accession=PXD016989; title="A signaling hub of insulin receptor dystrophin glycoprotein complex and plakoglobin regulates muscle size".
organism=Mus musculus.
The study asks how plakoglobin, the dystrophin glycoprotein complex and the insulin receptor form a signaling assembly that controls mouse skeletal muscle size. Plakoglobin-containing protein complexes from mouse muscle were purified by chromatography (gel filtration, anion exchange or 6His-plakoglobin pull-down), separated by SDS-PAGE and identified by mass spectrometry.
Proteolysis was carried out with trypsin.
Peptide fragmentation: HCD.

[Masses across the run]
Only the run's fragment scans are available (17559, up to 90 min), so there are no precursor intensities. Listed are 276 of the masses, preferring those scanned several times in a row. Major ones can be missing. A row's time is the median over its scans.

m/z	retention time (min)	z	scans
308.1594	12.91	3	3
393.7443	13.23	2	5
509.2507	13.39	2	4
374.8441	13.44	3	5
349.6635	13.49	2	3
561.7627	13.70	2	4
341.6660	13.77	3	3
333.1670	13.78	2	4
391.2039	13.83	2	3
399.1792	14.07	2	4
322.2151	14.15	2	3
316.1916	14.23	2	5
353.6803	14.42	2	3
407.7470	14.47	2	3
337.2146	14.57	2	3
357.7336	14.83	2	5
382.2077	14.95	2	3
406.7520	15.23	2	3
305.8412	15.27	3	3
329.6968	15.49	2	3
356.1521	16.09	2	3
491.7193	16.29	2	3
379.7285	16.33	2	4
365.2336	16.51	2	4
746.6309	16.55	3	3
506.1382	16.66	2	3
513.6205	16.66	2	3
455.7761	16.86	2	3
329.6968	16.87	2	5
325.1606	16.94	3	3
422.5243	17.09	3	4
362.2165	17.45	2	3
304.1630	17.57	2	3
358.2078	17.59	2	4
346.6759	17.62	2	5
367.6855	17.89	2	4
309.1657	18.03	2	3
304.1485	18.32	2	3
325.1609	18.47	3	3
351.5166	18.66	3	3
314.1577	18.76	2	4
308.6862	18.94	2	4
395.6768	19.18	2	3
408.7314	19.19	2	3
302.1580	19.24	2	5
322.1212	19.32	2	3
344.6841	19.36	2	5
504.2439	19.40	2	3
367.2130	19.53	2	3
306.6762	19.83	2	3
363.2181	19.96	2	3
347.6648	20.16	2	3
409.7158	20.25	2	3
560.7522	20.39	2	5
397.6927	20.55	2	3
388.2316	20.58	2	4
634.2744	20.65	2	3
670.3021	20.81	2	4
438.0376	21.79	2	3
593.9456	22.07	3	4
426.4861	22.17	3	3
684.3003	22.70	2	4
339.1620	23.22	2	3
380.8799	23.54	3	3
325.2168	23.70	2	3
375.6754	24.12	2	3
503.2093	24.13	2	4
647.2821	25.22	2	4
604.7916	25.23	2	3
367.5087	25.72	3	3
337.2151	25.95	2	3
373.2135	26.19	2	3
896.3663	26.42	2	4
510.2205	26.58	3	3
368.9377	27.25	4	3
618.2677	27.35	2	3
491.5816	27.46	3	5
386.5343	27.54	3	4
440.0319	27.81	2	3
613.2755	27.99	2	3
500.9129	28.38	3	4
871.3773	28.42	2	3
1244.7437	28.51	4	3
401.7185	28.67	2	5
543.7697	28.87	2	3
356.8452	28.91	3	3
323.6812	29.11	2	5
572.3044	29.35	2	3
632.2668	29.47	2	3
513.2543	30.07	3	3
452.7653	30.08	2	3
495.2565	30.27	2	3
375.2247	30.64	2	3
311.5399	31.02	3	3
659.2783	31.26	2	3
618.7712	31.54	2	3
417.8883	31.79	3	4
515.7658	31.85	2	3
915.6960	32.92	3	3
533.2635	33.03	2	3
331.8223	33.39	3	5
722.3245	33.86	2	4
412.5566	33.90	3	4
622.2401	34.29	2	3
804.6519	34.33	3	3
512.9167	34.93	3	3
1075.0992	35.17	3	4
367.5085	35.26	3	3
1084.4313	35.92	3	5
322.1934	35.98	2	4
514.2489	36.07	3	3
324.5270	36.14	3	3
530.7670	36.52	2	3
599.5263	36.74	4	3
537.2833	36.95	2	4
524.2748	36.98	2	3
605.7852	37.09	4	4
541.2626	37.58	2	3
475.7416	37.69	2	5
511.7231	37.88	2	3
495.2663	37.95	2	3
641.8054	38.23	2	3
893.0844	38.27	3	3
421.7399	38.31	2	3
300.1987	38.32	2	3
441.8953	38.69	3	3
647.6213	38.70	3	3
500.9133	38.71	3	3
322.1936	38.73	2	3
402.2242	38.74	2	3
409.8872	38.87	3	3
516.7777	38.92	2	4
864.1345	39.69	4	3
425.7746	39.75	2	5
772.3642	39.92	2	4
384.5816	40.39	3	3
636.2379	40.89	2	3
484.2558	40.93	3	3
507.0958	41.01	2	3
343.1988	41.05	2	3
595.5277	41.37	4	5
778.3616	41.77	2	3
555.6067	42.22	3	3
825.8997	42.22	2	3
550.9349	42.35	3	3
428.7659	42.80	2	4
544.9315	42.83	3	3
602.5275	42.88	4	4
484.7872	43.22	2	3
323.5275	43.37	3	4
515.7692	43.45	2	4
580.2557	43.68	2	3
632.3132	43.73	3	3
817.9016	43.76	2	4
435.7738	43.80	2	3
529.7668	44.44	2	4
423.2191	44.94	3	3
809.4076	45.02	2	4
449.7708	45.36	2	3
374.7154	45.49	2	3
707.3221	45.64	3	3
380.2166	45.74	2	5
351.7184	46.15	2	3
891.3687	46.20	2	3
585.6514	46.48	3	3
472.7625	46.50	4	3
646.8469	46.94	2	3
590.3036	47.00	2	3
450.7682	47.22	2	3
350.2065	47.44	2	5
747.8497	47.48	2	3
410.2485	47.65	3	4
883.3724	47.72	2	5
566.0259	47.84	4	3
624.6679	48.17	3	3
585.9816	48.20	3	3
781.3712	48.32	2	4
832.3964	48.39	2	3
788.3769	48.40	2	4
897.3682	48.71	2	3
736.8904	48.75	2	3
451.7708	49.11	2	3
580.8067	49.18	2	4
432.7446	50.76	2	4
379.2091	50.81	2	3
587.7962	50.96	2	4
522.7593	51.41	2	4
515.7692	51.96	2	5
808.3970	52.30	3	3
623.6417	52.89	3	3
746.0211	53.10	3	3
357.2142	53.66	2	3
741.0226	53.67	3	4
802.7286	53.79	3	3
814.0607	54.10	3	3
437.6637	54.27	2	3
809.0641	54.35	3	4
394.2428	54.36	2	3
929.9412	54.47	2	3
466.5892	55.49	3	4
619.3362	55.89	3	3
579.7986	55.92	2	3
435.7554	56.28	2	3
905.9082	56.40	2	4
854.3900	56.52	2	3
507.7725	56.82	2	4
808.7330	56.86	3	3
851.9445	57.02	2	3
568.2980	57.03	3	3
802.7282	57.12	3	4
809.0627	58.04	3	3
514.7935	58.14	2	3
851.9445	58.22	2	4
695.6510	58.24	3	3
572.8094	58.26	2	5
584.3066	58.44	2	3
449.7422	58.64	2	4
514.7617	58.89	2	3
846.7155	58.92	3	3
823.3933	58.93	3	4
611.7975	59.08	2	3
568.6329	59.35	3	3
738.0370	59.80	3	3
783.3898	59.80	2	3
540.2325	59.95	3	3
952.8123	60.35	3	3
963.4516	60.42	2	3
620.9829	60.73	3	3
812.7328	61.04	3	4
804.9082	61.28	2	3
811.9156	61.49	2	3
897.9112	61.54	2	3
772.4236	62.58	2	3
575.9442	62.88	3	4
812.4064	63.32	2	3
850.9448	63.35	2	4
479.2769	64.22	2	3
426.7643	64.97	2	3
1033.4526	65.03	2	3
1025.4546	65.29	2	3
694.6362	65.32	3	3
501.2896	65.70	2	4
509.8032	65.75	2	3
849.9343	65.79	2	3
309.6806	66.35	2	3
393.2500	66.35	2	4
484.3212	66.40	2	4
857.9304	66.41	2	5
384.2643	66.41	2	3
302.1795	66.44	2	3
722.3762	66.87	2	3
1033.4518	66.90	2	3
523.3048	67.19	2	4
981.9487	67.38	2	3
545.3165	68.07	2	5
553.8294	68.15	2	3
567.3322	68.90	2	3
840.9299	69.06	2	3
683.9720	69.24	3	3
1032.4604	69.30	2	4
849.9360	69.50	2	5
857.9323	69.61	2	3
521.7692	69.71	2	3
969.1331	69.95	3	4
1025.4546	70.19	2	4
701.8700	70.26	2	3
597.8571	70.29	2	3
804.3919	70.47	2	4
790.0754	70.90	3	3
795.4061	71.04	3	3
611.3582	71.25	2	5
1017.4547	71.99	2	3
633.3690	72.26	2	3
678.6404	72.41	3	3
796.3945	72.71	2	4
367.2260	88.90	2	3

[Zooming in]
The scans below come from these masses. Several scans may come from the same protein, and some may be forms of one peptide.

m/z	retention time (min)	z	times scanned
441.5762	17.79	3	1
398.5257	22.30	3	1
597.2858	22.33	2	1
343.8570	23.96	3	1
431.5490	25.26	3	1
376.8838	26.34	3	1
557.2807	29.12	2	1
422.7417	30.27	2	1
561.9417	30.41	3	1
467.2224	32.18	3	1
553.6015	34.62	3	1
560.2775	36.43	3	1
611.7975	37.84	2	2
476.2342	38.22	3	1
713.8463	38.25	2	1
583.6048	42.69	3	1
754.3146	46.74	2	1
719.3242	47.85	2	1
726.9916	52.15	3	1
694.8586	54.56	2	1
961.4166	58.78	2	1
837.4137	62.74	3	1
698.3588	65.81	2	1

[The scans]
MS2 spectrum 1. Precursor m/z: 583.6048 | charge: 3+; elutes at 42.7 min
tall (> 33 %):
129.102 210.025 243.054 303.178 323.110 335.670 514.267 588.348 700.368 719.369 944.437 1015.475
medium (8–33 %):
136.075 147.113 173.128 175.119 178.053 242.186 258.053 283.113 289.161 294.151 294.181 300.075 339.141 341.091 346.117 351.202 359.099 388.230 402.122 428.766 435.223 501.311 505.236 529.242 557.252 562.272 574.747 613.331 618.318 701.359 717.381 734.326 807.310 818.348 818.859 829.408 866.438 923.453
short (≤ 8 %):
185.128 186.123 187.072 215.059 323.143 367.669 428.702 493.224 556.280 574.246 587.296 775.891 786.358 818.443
Assignment: IKNC(+57.02)AM(+15.99)ADESVYGFK (high, 99%)
From: Titin (Ttn, A2ASS6)
Peaks accounted for: y1-H2O = 129.10, Y immonium = 136.08, y1 = 147.11, b2 = 242.19, b5++ = 294.15, y2 = 294.18, int(NC(+57.02)A) = 346.12, y3 = 351.20, b6++ = 367.67, y4 = 514.27, parent-CH4SO+++ = 562.27, b5 = 587.30, y5 = 613.33, y6 = 700.37, b6 = 734.33, y14-CH4SO++ = 786.36, y14++ = 818.35, y7 = 829.41, y8 = 944.44, y9 = 1015.48

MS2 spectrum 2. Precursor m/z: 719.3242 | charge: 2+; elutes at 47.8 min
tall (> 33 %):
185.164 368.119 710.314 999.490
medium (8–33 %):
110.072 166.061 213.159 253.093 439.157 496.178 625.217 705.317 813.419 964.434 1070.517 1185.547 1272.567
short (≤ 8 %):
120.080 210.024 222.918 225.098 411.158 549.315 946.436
Assignment: (+27.99)-HSDAGEYTFVAGR (fairly high, 90%)
From: Titin (Ttn, A2ASS6)
Peaks accounted for: H immonium = 110.07, F immonium = 120.08, b1 = 166.06, a2 = 225.10, b2 = 253.09, b3 = 368.12, a4 = 411.16, b4 = 439.16, b5 = 496.18, y5 = 549.32, b6 = 625.22, parent-H2O++ = 710.31, y7 = 813.42, y9 = 999.49, y10 = 1070.52, y11 = 1185.55, y12 = 1272.57

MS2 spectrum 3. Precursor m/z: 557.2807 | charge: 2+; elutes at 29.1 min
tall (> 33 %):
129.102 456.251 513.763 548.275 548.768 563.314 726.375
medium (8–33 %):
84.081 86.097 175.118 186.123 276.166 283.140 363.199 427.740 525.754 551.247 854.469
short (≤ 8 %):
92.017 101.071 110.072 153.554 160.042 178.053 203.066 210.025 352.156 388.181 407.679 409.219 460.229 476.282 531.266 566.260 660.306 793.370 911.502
Assignment: SN(+0.98)GKYSITSR (high, 99%)
From: Titin (Ttn, A2ASS6)
Peaks accounted for: K-NH3 immonium = 84.08, L/I immonium = 86.10, y1 = 175.12, int(GK) = 186.12, b2 = 203.07, y3 = 363.20, b4 = 388.18, y7++ = 427.74, y8++ = 456.25, y4 = 476.28, y9++ = 513.76, parent-H2O++ = 548.28, parent-NH3++ = 548.77, b5 = 551.25, y5 = 563.31, y6 = 726.38, y7 = 854.47, y8 = 911.50

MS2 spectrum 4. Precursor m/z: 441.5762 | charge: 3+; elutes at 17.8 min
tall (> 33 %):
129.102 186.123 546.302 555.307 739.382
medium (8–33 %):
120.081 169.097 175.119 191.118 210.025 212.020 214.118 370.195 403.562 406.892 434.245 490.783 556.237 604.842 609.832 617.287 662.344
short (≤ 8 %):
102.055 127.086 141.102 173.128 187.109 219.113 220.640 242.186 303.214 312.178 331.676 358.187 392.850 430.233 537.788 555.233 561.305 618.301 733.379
Assignment: NVEIKPSDKHR (high, 99%)
From: Titin (Ttn, A2ASS6)
Peaks accounted for: E immonium = 102.06, y1 = 175.12, a2 = 186.12, b2 = 214.12, y3++ = 220.64, int(IK) = 242.19, y2 = 312.18, y6++ = 370.20, y10+++ = 403.56, y7++ = 434.25, y8++ = 490.78, y9-H2O++ = 546.30, y4 = 555.31, y10++ = 604.84, y6 = 739.38

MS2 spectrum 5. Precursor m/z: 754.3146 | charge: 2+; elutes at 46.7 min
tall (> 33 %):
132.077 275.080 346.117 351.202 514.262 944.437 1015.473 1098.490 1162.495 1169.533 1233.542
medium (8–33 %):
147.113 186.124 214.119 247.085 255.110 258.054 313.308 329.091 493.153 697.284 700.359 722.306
Relative to scan 1, the neutral mass is about 241.18 Da lighter. The peaks in common include scan 1's y1, y3, y4, y6, y8 and y9. Moved by the same mass: scan 1's b5 to 346.12 (b3 here), b6 to 493.15 (b4 here).
Assignment: NC(+57.02)AM(+15.99)ADESVYGFK (high, 99%)
From: Titin (Ttn, A2ASS6)
Peaks accounted for: y1 = 147.11, a2 = 247.09, b2-NH3 = 258.05, b2 = 275.08, b3-NH3 = 329.09, b3 = 346.12, y3 = 351.20, b4 = 493.15, y4 = 514.26, y12++ = 697.28, y6 = 700.36, y8 = 944.44, y9 = 1015.47, y10 = 1162.50, y11 = 1233.54

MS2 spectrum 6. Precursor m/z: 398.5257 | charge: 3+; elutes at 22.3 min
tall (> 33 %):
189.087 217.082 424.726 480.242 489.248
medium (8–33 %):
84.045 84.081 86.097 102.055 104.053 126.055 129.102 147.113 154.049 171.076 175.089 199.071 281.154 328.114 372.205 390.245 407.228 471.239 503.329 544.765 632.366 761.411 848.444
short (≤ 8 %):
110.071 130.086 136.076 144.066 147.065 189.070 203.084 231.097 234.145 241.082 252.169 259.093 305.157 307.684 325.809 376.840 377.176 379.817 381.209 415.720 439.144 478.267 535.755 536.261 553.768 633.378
Assignment: SEESEELRSK (high, 99%)
From: Titin (Ttn, A2ASS6)
Peaks accounted for: E-H2O immonium = 84.05, K-NH3 immonium = 84.08, L/I immonium = 86.10, E immonium = 102.06, y1-H2O = 129.10, y1-NH3 = 130.09, y1 = 147.11, a2 = 189.09, b2-H2O = 199.07, b2 = 217.08, int(EE-CO) = 231.10, y2 = 234.15, int(EE-H2O) = 241.08, y4++ = 252.17, int(EE) = 259.09, y5-H2O++ = 307.68, b3-H2O = 328.11, y6-H2O++ = 372.21, y6++ = 381.21, y3 = 390.25, y7-H2O++ = 415.72, y7++ = 424.73, y8-H2O++ = 480.24, y8++ = 489.25, y4 = 503.33, y9-H2O++ = 544.77, y9++ = 553.77, y5 = 632.37, y6 = 761.41, y7 = 848.44

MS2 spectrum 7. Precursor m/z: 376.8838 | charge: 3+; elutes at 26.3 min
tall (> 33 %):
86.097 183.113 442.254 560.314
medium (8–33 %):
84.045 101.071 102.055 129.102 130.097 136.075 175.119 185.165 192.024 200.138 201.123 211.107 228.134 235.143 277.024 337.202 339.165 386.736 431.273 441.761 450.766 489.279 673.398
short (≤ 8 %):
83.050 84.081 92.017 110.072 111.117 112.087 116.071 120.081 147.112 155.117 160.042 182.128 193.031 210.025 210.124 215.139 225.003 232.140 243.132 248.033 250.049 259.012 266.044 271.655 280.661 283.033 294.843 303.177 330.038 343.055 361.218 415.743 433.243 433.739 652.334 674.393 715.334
Assignment: EVQVIEKQR (high, 99%)
From: Titin (Ttn, A2ASS6)
Peaks accounted for: E-H2O immonium = 84.05, K-NH3 immonium = 84.08, L/I immonium = 86.10, Q immonium = 101.07, a1 = 102.06, R-NH3 immonium = 112.09, y1 = 175.12, int(VQ-CO) = 200.14, a2 = 201.12, b2-H2O = 211.11, int(IE-CO) = 215.14, int(VQ) = 228.13, int(IE) = 243.13, y4-H2O++ = 271.66, y4++ = 280.66, y2 = 303.18, y5++ = 337.20, b3-H2O = 339.17, y6++ = 386.74, y3 = 431.27, y7-H2O++ = 441.76, y7-NH3++ = 442.25, y7++ = 450.77, y4 = 560.31, y5 = 673.40

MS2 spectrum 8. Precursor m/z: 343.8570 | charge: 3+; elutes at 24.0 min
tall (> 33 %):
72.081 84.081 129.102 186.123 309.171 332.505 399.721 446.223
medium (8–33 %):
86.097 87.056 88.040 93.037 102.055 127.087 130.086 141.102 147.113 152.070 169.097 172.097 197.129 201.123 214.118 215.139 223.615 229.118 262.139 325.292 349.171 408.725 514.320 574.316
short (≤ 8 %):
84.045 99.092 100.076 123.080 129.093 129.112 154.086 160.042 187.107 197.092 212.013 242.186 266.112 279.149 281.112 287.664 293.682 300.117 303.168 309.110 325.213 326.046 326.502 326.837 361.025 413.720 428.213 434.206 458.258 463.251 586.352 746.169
Compared with scan 4, this peptide measures about 293.16 Da lighter. Shared peaks include that scan's b2. Shifted by that mass, divided by the ion's charge: scan 4's y6 to 446.22 (y4 here), y6++ to 223.62 (y4++ here), y7++ to 287.66 (y5++ here), y10++ to 458.26 (y8++ here).
Assignment: NVEIKPSDK (high, 99%)
From: Titin (Ttn, A2ASS6)
Peaks accounted for: V immonium = 72.08, E-H2O immonium = 84.05, K-NH3 immonium = 84.08, L/I immonium = 86.10, a1 = 87.06, D immonium = 88.04, E immonium = 102.06, y1-H2O = 129.10, y1-NH3 = 130.09, y1 = 147.11, a2 = 186.12, b2-NH3 = 197.09, int(VE-CO) = 201.12, b2 = 214.12, y4++ = 223.62, int(VE) = 229.12, int(IK) = 242.19, y2 = 262.14, y5-NH3++ = 279.15, y5++ = 287.66, int(PSD) = 300.12, y3 = 349.17, y7-H2O++ = 399.72, y7++ = 408.73, y4-H2O = 428.21, y4 = 446.22, y8++ = 458.26, y5 = 574.32

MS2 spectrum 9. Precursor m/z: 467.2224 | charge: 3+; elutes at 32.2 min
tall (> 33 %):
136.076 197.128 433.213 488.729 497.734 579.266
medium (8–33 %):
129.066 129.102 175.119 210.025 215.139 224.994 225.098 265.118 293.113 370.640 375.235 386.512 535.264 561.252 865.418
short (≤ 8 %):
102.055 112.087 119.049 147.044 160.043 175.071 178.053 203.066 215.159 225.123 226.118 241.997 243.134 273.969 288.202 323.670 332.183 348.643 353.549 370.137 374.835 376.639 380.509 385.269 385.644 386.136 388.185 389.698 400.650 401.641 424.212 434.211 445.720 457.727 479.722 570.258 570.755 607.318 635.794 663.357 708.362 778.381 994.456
Assignment: EIYESDKC(+57.02)SIR (high, 99%)
From: Titin (Ttn, A2ASS6)
Peaks accounted for: a1 = 102.06, R-NH3 immonium = 112.09, Y immonium = 136.08, int(SD-CO) = 175.07, y1 = 175.12, int(SD) = 203.07, a2 = 215.14, b2-H2O = 225.12, b2 = 243.13, int(YE-CO) = 265.12, y2 = 288.20, int(YE) = 293.11, y5-NH3++ = 323.67, y5++ = 332.18, y3 = 375.24, y9+++ = 386.51, b3-H2O = 388.19, y6++ = 389.70, y7++ = 433.21, y8-H2O++ = 488.73, y8++ = 497.73, y4 = 535.26, y9-H2O++ = 570.26, y9-NH3++ = 570.76, y9++ = 579.27, y5 = 663.36, y6 = 778.38, y7 = 865.42, y8 = 994.46

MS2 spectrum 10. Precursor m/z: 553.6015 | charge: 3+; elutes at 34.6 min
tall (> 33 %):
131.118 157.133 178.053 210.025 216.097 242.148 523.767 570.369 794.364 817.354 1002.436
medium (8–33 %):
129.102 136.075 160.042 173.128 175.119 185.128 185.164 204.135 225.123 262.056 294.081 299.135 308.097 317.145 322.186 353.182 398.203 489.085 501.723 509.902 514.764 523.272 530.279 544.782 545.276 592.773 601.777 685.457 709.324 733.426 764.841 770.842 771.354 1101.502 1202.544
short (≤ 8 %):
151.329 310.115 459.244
Assignment: IQSQTVGQGS(+27.99)DAHFR (fairly high, 85%)
From: Titin (Ttn, A2ASS6)
Peaks accounted for: y1 = 175.12, b2-NH3 = 225.12, b2 = 242.15, int(SQT-H2O) = 299.14, int(SQT) = 317.15, y2 = 322.19, y3 = 459.24, y9++ = 501.72, y4 = 530.28, y11-H2O++ = 592.77, y11++ = 601.78, y13++ = 709.32, y14-NH3++ = 764.84, y7 = 817.35, y9 = 1002.44, y10 = 1101.50, y11 = 1202.54

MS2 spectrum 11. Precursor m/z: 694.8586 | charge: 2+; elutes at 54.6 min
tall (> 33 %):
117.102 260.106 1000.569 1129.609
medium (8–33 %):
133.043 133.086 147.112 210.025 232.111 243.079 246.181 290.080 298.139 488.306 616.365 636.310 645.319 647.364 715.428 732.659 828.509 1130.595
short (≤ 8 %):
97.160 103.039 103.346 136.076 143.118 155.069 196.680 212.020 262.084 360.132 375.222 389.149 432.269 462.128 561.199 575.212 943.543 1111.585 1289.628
Assignment: VC(+57.02)EGDIVQLEVK (high, 99%)
From: Titin (Ttn, A2ASS6)
Peaks accounted for: C(cam) immonium = 133.04, y1 = 147.11, a2 = 232.11, y2 = 246.18, b2 = 260.11, int(C(+57.02)E-CO) = 262.08, int(C(+57.02)E) = 290.08, y3 = 375.22, b3 = 389.15, int(C(+57.02)EGD) = 462.13, y4 = 488.31, b5 = 561.20, y5 = 616.37, y11-H2O++ = 636.31, y11++ = 645.32, y6 = 715.43, y7 = 828.51, y8 = 943.54, y9 = 1000.57, y10-H2O = 1111.59, y10 = 1129.61, y11 = 1289.63

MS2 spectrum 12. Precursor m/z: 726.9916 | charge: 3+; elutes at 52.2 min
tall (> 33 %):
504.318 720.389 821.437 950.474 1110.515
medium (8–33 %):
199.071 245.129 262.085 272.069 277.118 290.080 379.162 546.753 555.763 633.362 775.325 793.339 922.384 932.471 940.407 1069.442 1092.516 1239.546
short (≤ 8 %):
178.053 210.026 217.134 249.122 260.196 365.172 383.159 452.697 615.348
Assignment: EKDTM(+15.99)ATFEC(+57.02)ETSEPFIK (high, 99%)
From: Titin (Ttn, A2ASS6)
Peaks accounted for: int(PF-CO) = 217.13, int(PF) = 245.13, int(TF) = 249.12, y2 = 260.20, int(EC(+57.02)-CO) = 262.09, int(EC(+57.02)-H2O) = 272.07, int(FE) = 277.12, int(EC(+57.02)) = 290.08, y4 = 504.32, y9-H2O++ = 546.75, y9++ = 555.76, y5-H2O = 615.35, y5 = 633.36, y6 = 720.39, b7-H2O = 775.33, b7 = 793.34, y7 = 821.44, b8-H2O = 922.38, y8-H2O = 932.47, b8 = 940.41, y8 = 950.47, b9 = 1069.44, y9-H2O = 1092.52, y9 = 1110.52, y10 = 1239.55

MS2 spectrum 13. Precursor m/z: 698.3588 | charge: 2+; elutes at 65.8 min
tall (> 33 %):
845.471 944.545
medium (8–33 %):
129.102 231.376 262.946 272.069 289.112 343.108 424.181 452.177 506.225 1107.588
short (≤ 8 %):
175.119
Assignment: SSNYVS(+27.99)SLEILR (very low, 20%); or SSNYVSS(+27.99)LEILR (very low, 20%)
From: Titin (Ttn, A2ASS6), if the peptide is right
Peaks accounted for (top candidate): y1 = 175.12, b3 = 289.11, a4 = 424.18, b4 = 452.18, y7 = 845.47, y8 = 944.55, y9 = 1107.59

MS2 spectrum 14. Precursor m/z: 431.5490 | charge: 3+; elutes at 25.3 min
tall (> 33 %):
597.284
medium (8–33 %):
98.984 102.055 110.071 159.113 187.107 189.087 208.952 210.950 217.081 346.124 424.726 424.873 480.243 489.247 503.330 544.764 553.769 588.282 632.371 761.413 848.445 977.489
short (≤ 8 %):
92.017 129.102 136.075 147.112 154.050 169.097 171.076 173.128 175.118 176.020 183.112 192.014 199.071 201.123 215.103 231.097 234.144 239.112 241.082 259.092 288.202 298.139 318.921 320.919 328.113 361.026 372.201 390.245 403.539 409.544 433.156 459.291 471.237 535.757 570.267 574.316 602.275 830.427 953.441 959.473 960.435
Against scan 6, this peptide measures about 99.07 Da heavier. The peaks in common include that scan's y3, y4, y5, y6, y7, y7++, y8++ and y9++.
Assignment: VSEESEELRSK (high, 99%)
From: Titin (Ttn, A2ASS6)
Peaks accounted for: E immonium = 102.06, y1-H2O = 129.10, y1 = 147.11, a2 = 159.11, b2-H2O = 169.10, b2 = 187.11, int(SE-CO) = 189.09, int(SE-H2O) = 199.07, int(SE) = 217.08, int(EE-CO) = 231.10, y2 = 234.14, int(EE-H2O) = 241.08, int(EE) = 259.09, b3-H2O = 298.14, int(SEE-H2O) = 328.11, int(SEE) = 346.12, y6-H2O++ = 372.20, y3 = 390.25, y7++ = 424.73, int(SEES) = 433.16, y8-H2O++ = 480.24, y8++ = 489.25, y4 = 503.33, y9-H2O++ = 544.76, y9++ = 553.77, y10-H2O++ = 588.28, y10++ = 597.28, y5 = 632.37, y6 = 761.41, y7-H2O = 830.43, y7 = 848.45, y8-H2O = 959.47, y8 = 977.49

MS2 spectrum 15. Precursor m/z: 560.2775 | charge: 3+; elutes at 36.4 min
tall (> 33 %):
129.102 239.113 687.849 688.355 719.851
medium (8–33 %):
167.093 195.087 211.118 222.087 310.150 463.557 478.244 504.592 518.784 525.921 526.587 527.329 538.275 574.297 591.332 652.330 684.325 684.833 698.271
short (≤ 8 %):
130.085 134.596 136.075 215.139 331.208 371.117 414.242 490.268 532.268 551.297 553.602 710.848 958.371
Assignment: THASDEGPYKLM(+15.99)VGR selected as M+2 (high, 99%)
From: Titin (Ttn, A2ASS6)
Peaks accounted for: Y immonium = 136.08, a2 = 211.12, b2 = 239.11, b3 = 310.15, y3 = 331.21, y4-CH4SO = 414.24, y4 = 478.24, y8++ = 490.27, y9++ = 518.78, y14+++ = 525.92, y5-CH4SO = 527.33, parent-CH4SO+++ = 538.28, parent-H2O+++ = 553.60, y5-NH3 = 574.30, y5 = 591.33, y12-CH4SO++ = 652.33, y12++ = 684.33, y12++ isotope = 684.83, y13-CH4SO++ = 687.85, y13-CH4SO++ isotope = 688.36, b7 = 698.27, y13-H2O++ = 710.85, y13++ = 719.85

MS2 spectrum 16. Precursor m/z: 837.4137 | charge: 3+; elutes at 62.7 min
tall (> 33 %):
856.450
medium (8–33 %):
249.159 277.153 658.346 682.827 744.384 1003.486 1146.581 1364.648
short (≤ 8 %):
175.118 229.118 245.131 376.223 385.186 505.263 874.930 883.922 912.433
Assignment: LYVEPAAPFSAPTYM(+15.99)PTPEAVSR (fairly high, 90%)
From: Titin (Ttn, A2ASS6)
Peaks accounted for: y1 = 175.12, int(VE) = 229.12, a2 = 249.16, b2 = 277.15, b3 = 376.22, b4 = 505.26, y6 = 658.35, y12++ = 682.83, b7 = 744.38, y8 = 856.45, y16++ = 883.92, y9 = 1003.49, b11 = 1146.58, y12 = 1364.65

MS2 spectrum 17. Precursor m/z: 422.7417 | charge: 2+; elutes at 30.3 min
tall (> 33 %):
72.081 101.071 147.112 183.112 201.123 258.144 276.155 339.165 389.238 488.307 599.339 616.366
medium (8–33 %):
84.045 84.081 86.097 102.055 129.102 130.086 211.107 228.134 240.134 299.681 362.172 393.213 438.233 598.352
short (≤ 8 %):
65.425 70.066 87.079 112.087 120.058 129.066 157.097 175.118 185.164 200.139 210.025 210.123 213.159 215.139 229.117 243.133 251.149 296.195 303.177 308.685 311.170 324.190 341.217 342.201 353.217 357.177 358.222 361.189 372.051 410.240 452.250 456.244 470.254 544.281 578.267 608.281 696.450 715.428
Against scan 7, this peptide measures about 284.16 Da lighter. Moved by the same mass, divided by the ion's charge: scan 7's y3 to 147.11 (y1 here), y4 to 276.16 (y2 here), y5 to 389.24 (y3 here), y7++ to 308.69 (y5++ here).
Assignment: EVQVIEK (high, 99%)
From: Titin (Ttn, A2ASS6)
Peaks accounted for: V immonium = 72.08, E-H2O immonium = 84.05, K-NH3 immonium = 84.08, L/I immonium = 86.10, Q immonium = 101.07, a1 = 102.06, y1-H2O = 129.10, y1-NH3 = 130.09, y1 = 147.11, int(VI-CO) = 185.16, int(VQ-CO) = 200.14, a2 = 201.12, b2-H2O = 211.11, int(VI) = 213.16, int(IE-CO) = 215.14, int(VQ) = 228.13, b2 = 229.12, int(IE) = 243.13, y2-H2O = 258.14, y2 = 276.16, y5-H2O++ = 299.68, y5++ = 308.69, int(VIE-H2O) = 324.19, b3-H2O = 339.17, int(QVI) = 341.22, int(VIE) = 342.20, b3 = 357.18, y6++ = 358.22, y3 = 389.24, b4-H2O = 438.23, b4 = 456.24, y4 = 488.31, y5-H2O = 598.35, y5-NH3 = 599.34, y5 = 616.37, y6 = 715.43

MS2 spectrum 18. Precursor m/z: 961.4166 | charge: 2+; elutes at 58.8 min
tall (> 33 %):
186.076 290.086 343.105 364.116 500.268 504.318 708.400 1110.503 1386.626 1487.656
Assignment: DTM(+15.99)ATFEC(+57.02)ETSEPFIK (fairly high, 90%)
From: Titin (Ttn, A2ASS6)
Peaks accounted for: b3 = 364.12, y4 = 504.32, y9 = 1110.50, y11 = 1386.63, y12 = 1487.66

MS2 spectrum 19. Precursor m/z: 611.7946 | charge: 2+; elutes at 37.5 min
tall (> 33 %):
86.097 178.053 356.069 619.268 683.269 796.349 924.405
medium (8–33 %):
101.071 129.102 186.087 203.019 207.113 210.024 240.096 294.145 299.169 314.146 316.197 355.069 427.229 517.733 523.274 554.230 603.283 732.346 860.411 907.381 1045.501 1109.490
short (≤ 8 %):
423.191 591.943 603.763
Assignment: IGQQIEMEM(+15.99)K (high, 99%)
From: Titin (Ttn, A2ASS6)
Peaks accounted for: L/I immonium = 86.10, Q immonium = 101.07, y1-H2O = 129.10, int(GQ) = 186.09, y2 = 294.15, b3 = 299.17, int(GQQ) = 314.15, y3 = 423.19, b4 = 427.23, y8-H2O++ = 517.73, b5-NH3 = 523.27, y4 = 554.23, parent-NH3++ = 603.28, y5-CH4SO = 619.27, y5 = 683.27, y6 = 796.35, y7-CH4SO = 860.41, y7-NH3 = 907.38, y7 = 924.41, y9 = 1109.49

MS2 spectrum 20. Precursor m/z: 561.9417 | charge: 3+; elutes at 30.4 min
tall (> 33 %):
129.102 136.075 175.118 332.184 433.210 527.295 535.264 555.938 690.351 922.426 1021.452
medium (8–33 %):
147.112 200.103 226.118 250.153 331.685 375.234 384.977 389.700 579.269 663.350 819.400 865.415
Relative to scan 9, the neutral mass is about 284.16 Da heavier. The peaks in common include that scan's y3, y4, y5, y5++, y6++, y7, y7++ and y9++. Moved by the same mass: that scan's b2 to 527.30 (b5 here).
Assignment: AGREIYESDKC(+57.02)SIR (high, 99%)
From: Titin (Ttn, A2ASS6)
Peaks accounted for: Y immonium = 136.08, y1 = 175.12, y5++ = 332.18, y3 = 375.23, y6++ = 389.70, y7++ = 433.21, b5 = 527.30, y4 = 535.26, parent-H2O+++ = 555.94, y9++ = 579.27, y5 = 663.35, b6 = 690.35, b7 = 819.40, y7 = 865.42, b9 = 1021.45

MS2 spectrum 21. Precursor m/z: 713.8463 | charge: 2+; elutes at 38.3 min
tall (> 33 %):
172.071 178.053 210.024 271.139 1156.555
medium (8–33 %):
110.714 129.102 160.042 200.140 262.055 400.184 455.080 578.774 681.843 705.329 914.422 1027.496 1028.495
Assignment: NGVEIEM(+15.99)SEKFK (fairly high, 90%)
From: Titin (Ttn, A2ASS6)
Peaks accounted for: y1-H2O = 129.10, b2 = 172.07, b3 = 271.14, b4 = 400.18, y9++ = 578.77, parent-CH4SO++ = 681.84, parent-NH3++ = 705.33, y7 = 914.42, y8 = 1027.50, y8 isotope = 1028.50, y9 = 1156.56

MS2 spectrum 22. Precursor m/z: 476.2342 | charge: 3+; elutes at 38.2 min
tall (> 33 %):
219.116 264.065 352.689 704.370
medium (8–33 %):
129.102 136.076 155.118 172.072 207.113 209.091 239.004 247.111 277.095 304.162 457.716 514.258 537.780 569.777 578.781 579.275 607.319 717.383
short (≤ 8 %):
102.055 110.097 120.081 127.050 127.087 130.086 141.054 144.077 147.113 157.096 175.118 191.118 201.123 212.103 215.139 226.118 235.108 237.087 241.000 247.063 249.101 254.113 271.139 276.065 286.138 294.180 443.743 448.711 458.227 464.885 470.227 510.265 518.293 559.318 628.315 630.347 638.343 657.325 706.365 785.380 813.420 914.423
The same neutral mass as scan 21, at another charge and at about the same time. Recurring here: that scan's b2, b3, y7 and y9++.
Assignment: NGVEIEM(+15.99)SEKFK (high, 99%)
From: Titin (Ttn, A2ASS6)
Peaks accounted for: E immonium = 102.06, F immonium = 120.08, y1-H2O = 129.10, y1-NH3 = 130.09, a2 = 144.08, y1 = 147.11, b2 = 172.07, b3-NH3 = 254.11, b3 = 271.14, y2 = 294.18, y7-H2O++ = 448.71, y7++ = 457.72, parent-H2O+++ = 470.23, y8++ = 514.26, y9-H2O++ = 569.78, y9++ = 578.78, y10++ = 628.32, y5 = 638.34, y6 = 785.38, y7 = 914.42

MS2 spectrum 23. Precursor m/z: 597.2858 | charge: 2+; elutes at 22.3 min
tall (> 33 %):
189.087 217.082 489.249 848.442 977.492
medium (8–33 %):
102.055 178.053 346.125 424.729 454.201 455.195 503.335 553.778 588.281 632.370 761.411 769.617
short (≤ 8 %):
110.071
The same neutral mass as scan 6, at another charge and at about the same time. Recurring here: scan 6's b2, y4, y5, y6, y7, y7++, y8++ and y9++.
Assignment: SEESEELRSK (high, 99%)
From: Titin (Ttn, A2ASS6)
Peaks accounted for: E immonium = 102.06, a2 = 189.09, b2 = 217.08, b3 = 346.13, y7++ = 424.73, y8++ = 489.25, y4 = 503.34, y9++ = 553.78, parent-H2O++ = 588.28, y5 = 632.37, y6 = 761.41, y7 = 848.44, y8 = 977.49

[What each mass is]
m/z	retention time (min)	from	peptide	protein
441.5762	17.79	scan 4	NVEIKPSDKHR	Ttn
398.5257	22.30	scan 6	SEESEELRSK	Ttn
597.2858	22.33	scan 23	SEESEELRSK	Ttn
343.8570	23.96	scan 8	NVEIKPSDK	Ttn
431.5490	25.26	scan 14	VSEESEELRSK	Ttn
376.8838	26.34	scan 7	EVQVIEKQR	Ttn
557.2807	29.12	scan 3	SN(+0.98)GKYSITSR	Ttn
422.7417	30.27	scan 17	EVQVIEK	Ttn
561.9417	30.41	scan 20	AGREIYESDKC(+57.02)SIR	Ttn
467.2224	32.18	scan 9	EIYESDKC(+57.02)SIR	Ttn
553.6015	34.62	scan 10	IQSQTVGQGS(+27.99)DAHFR	Ttn
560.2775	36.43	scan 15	THASDEGPYKLM(+15.99)VGR selected as M+2	Ttn
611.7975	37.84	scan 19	IGQQIEMEM(+15.99)K	Ttn
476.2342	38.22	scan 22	NGVEIEM(+15.99)SEKFK	Ttn
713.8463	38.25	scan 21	NGVEIEM(+15.99)SEKFK	Ttn
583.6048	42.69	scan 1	IKNC(+57.02)AM(+15.99)ADESVYGFK	Ttn
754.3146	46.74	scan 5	NC(+57.02)AM(+15.99)ADESVYGFK	Ttn
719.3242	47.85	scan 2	(+27.99)-HSDAGEYTFVAGR	Ttn
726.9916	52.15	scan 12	EKDTM(+15.99)ATFEC(+57.02)ETSEPFIK	Ttn
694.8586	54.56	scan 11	VC(+57.02)EGDIVQLEVK	Ttn
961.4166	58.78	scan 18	DTM(+15.99)ATFEC(+57.02)ETSEPFIK	Ttn
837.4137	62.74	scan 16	LYVEPAAPFSAPTYM(+15.99)PTPEAVSR	Ttn
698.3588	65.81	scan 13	SSNYVS(+27.99)SLEILR (only a guess)	Ttn, if the peptide is right

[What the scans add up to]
- Scans 1, 2, 3, 4, 5, 6, 7, 8, 9, 10, 11, 12, 14, 15, 16, 17, 18, 19, 20, 21, 22 and 23: 20 peptides of Titin (Ttn, A2ASS6). These scans cover residues 1381-1403, 1996-2006, 2090-2104, 2193-2210, 2314-2323, 2373-2384, 2513-2527, 2772-2786, 2837-2847, 2923-2934, 3161-3169, 3218-3230, 3450-3459 and 4380-4393 of its 35213 residues. Scan 13 may belong here too.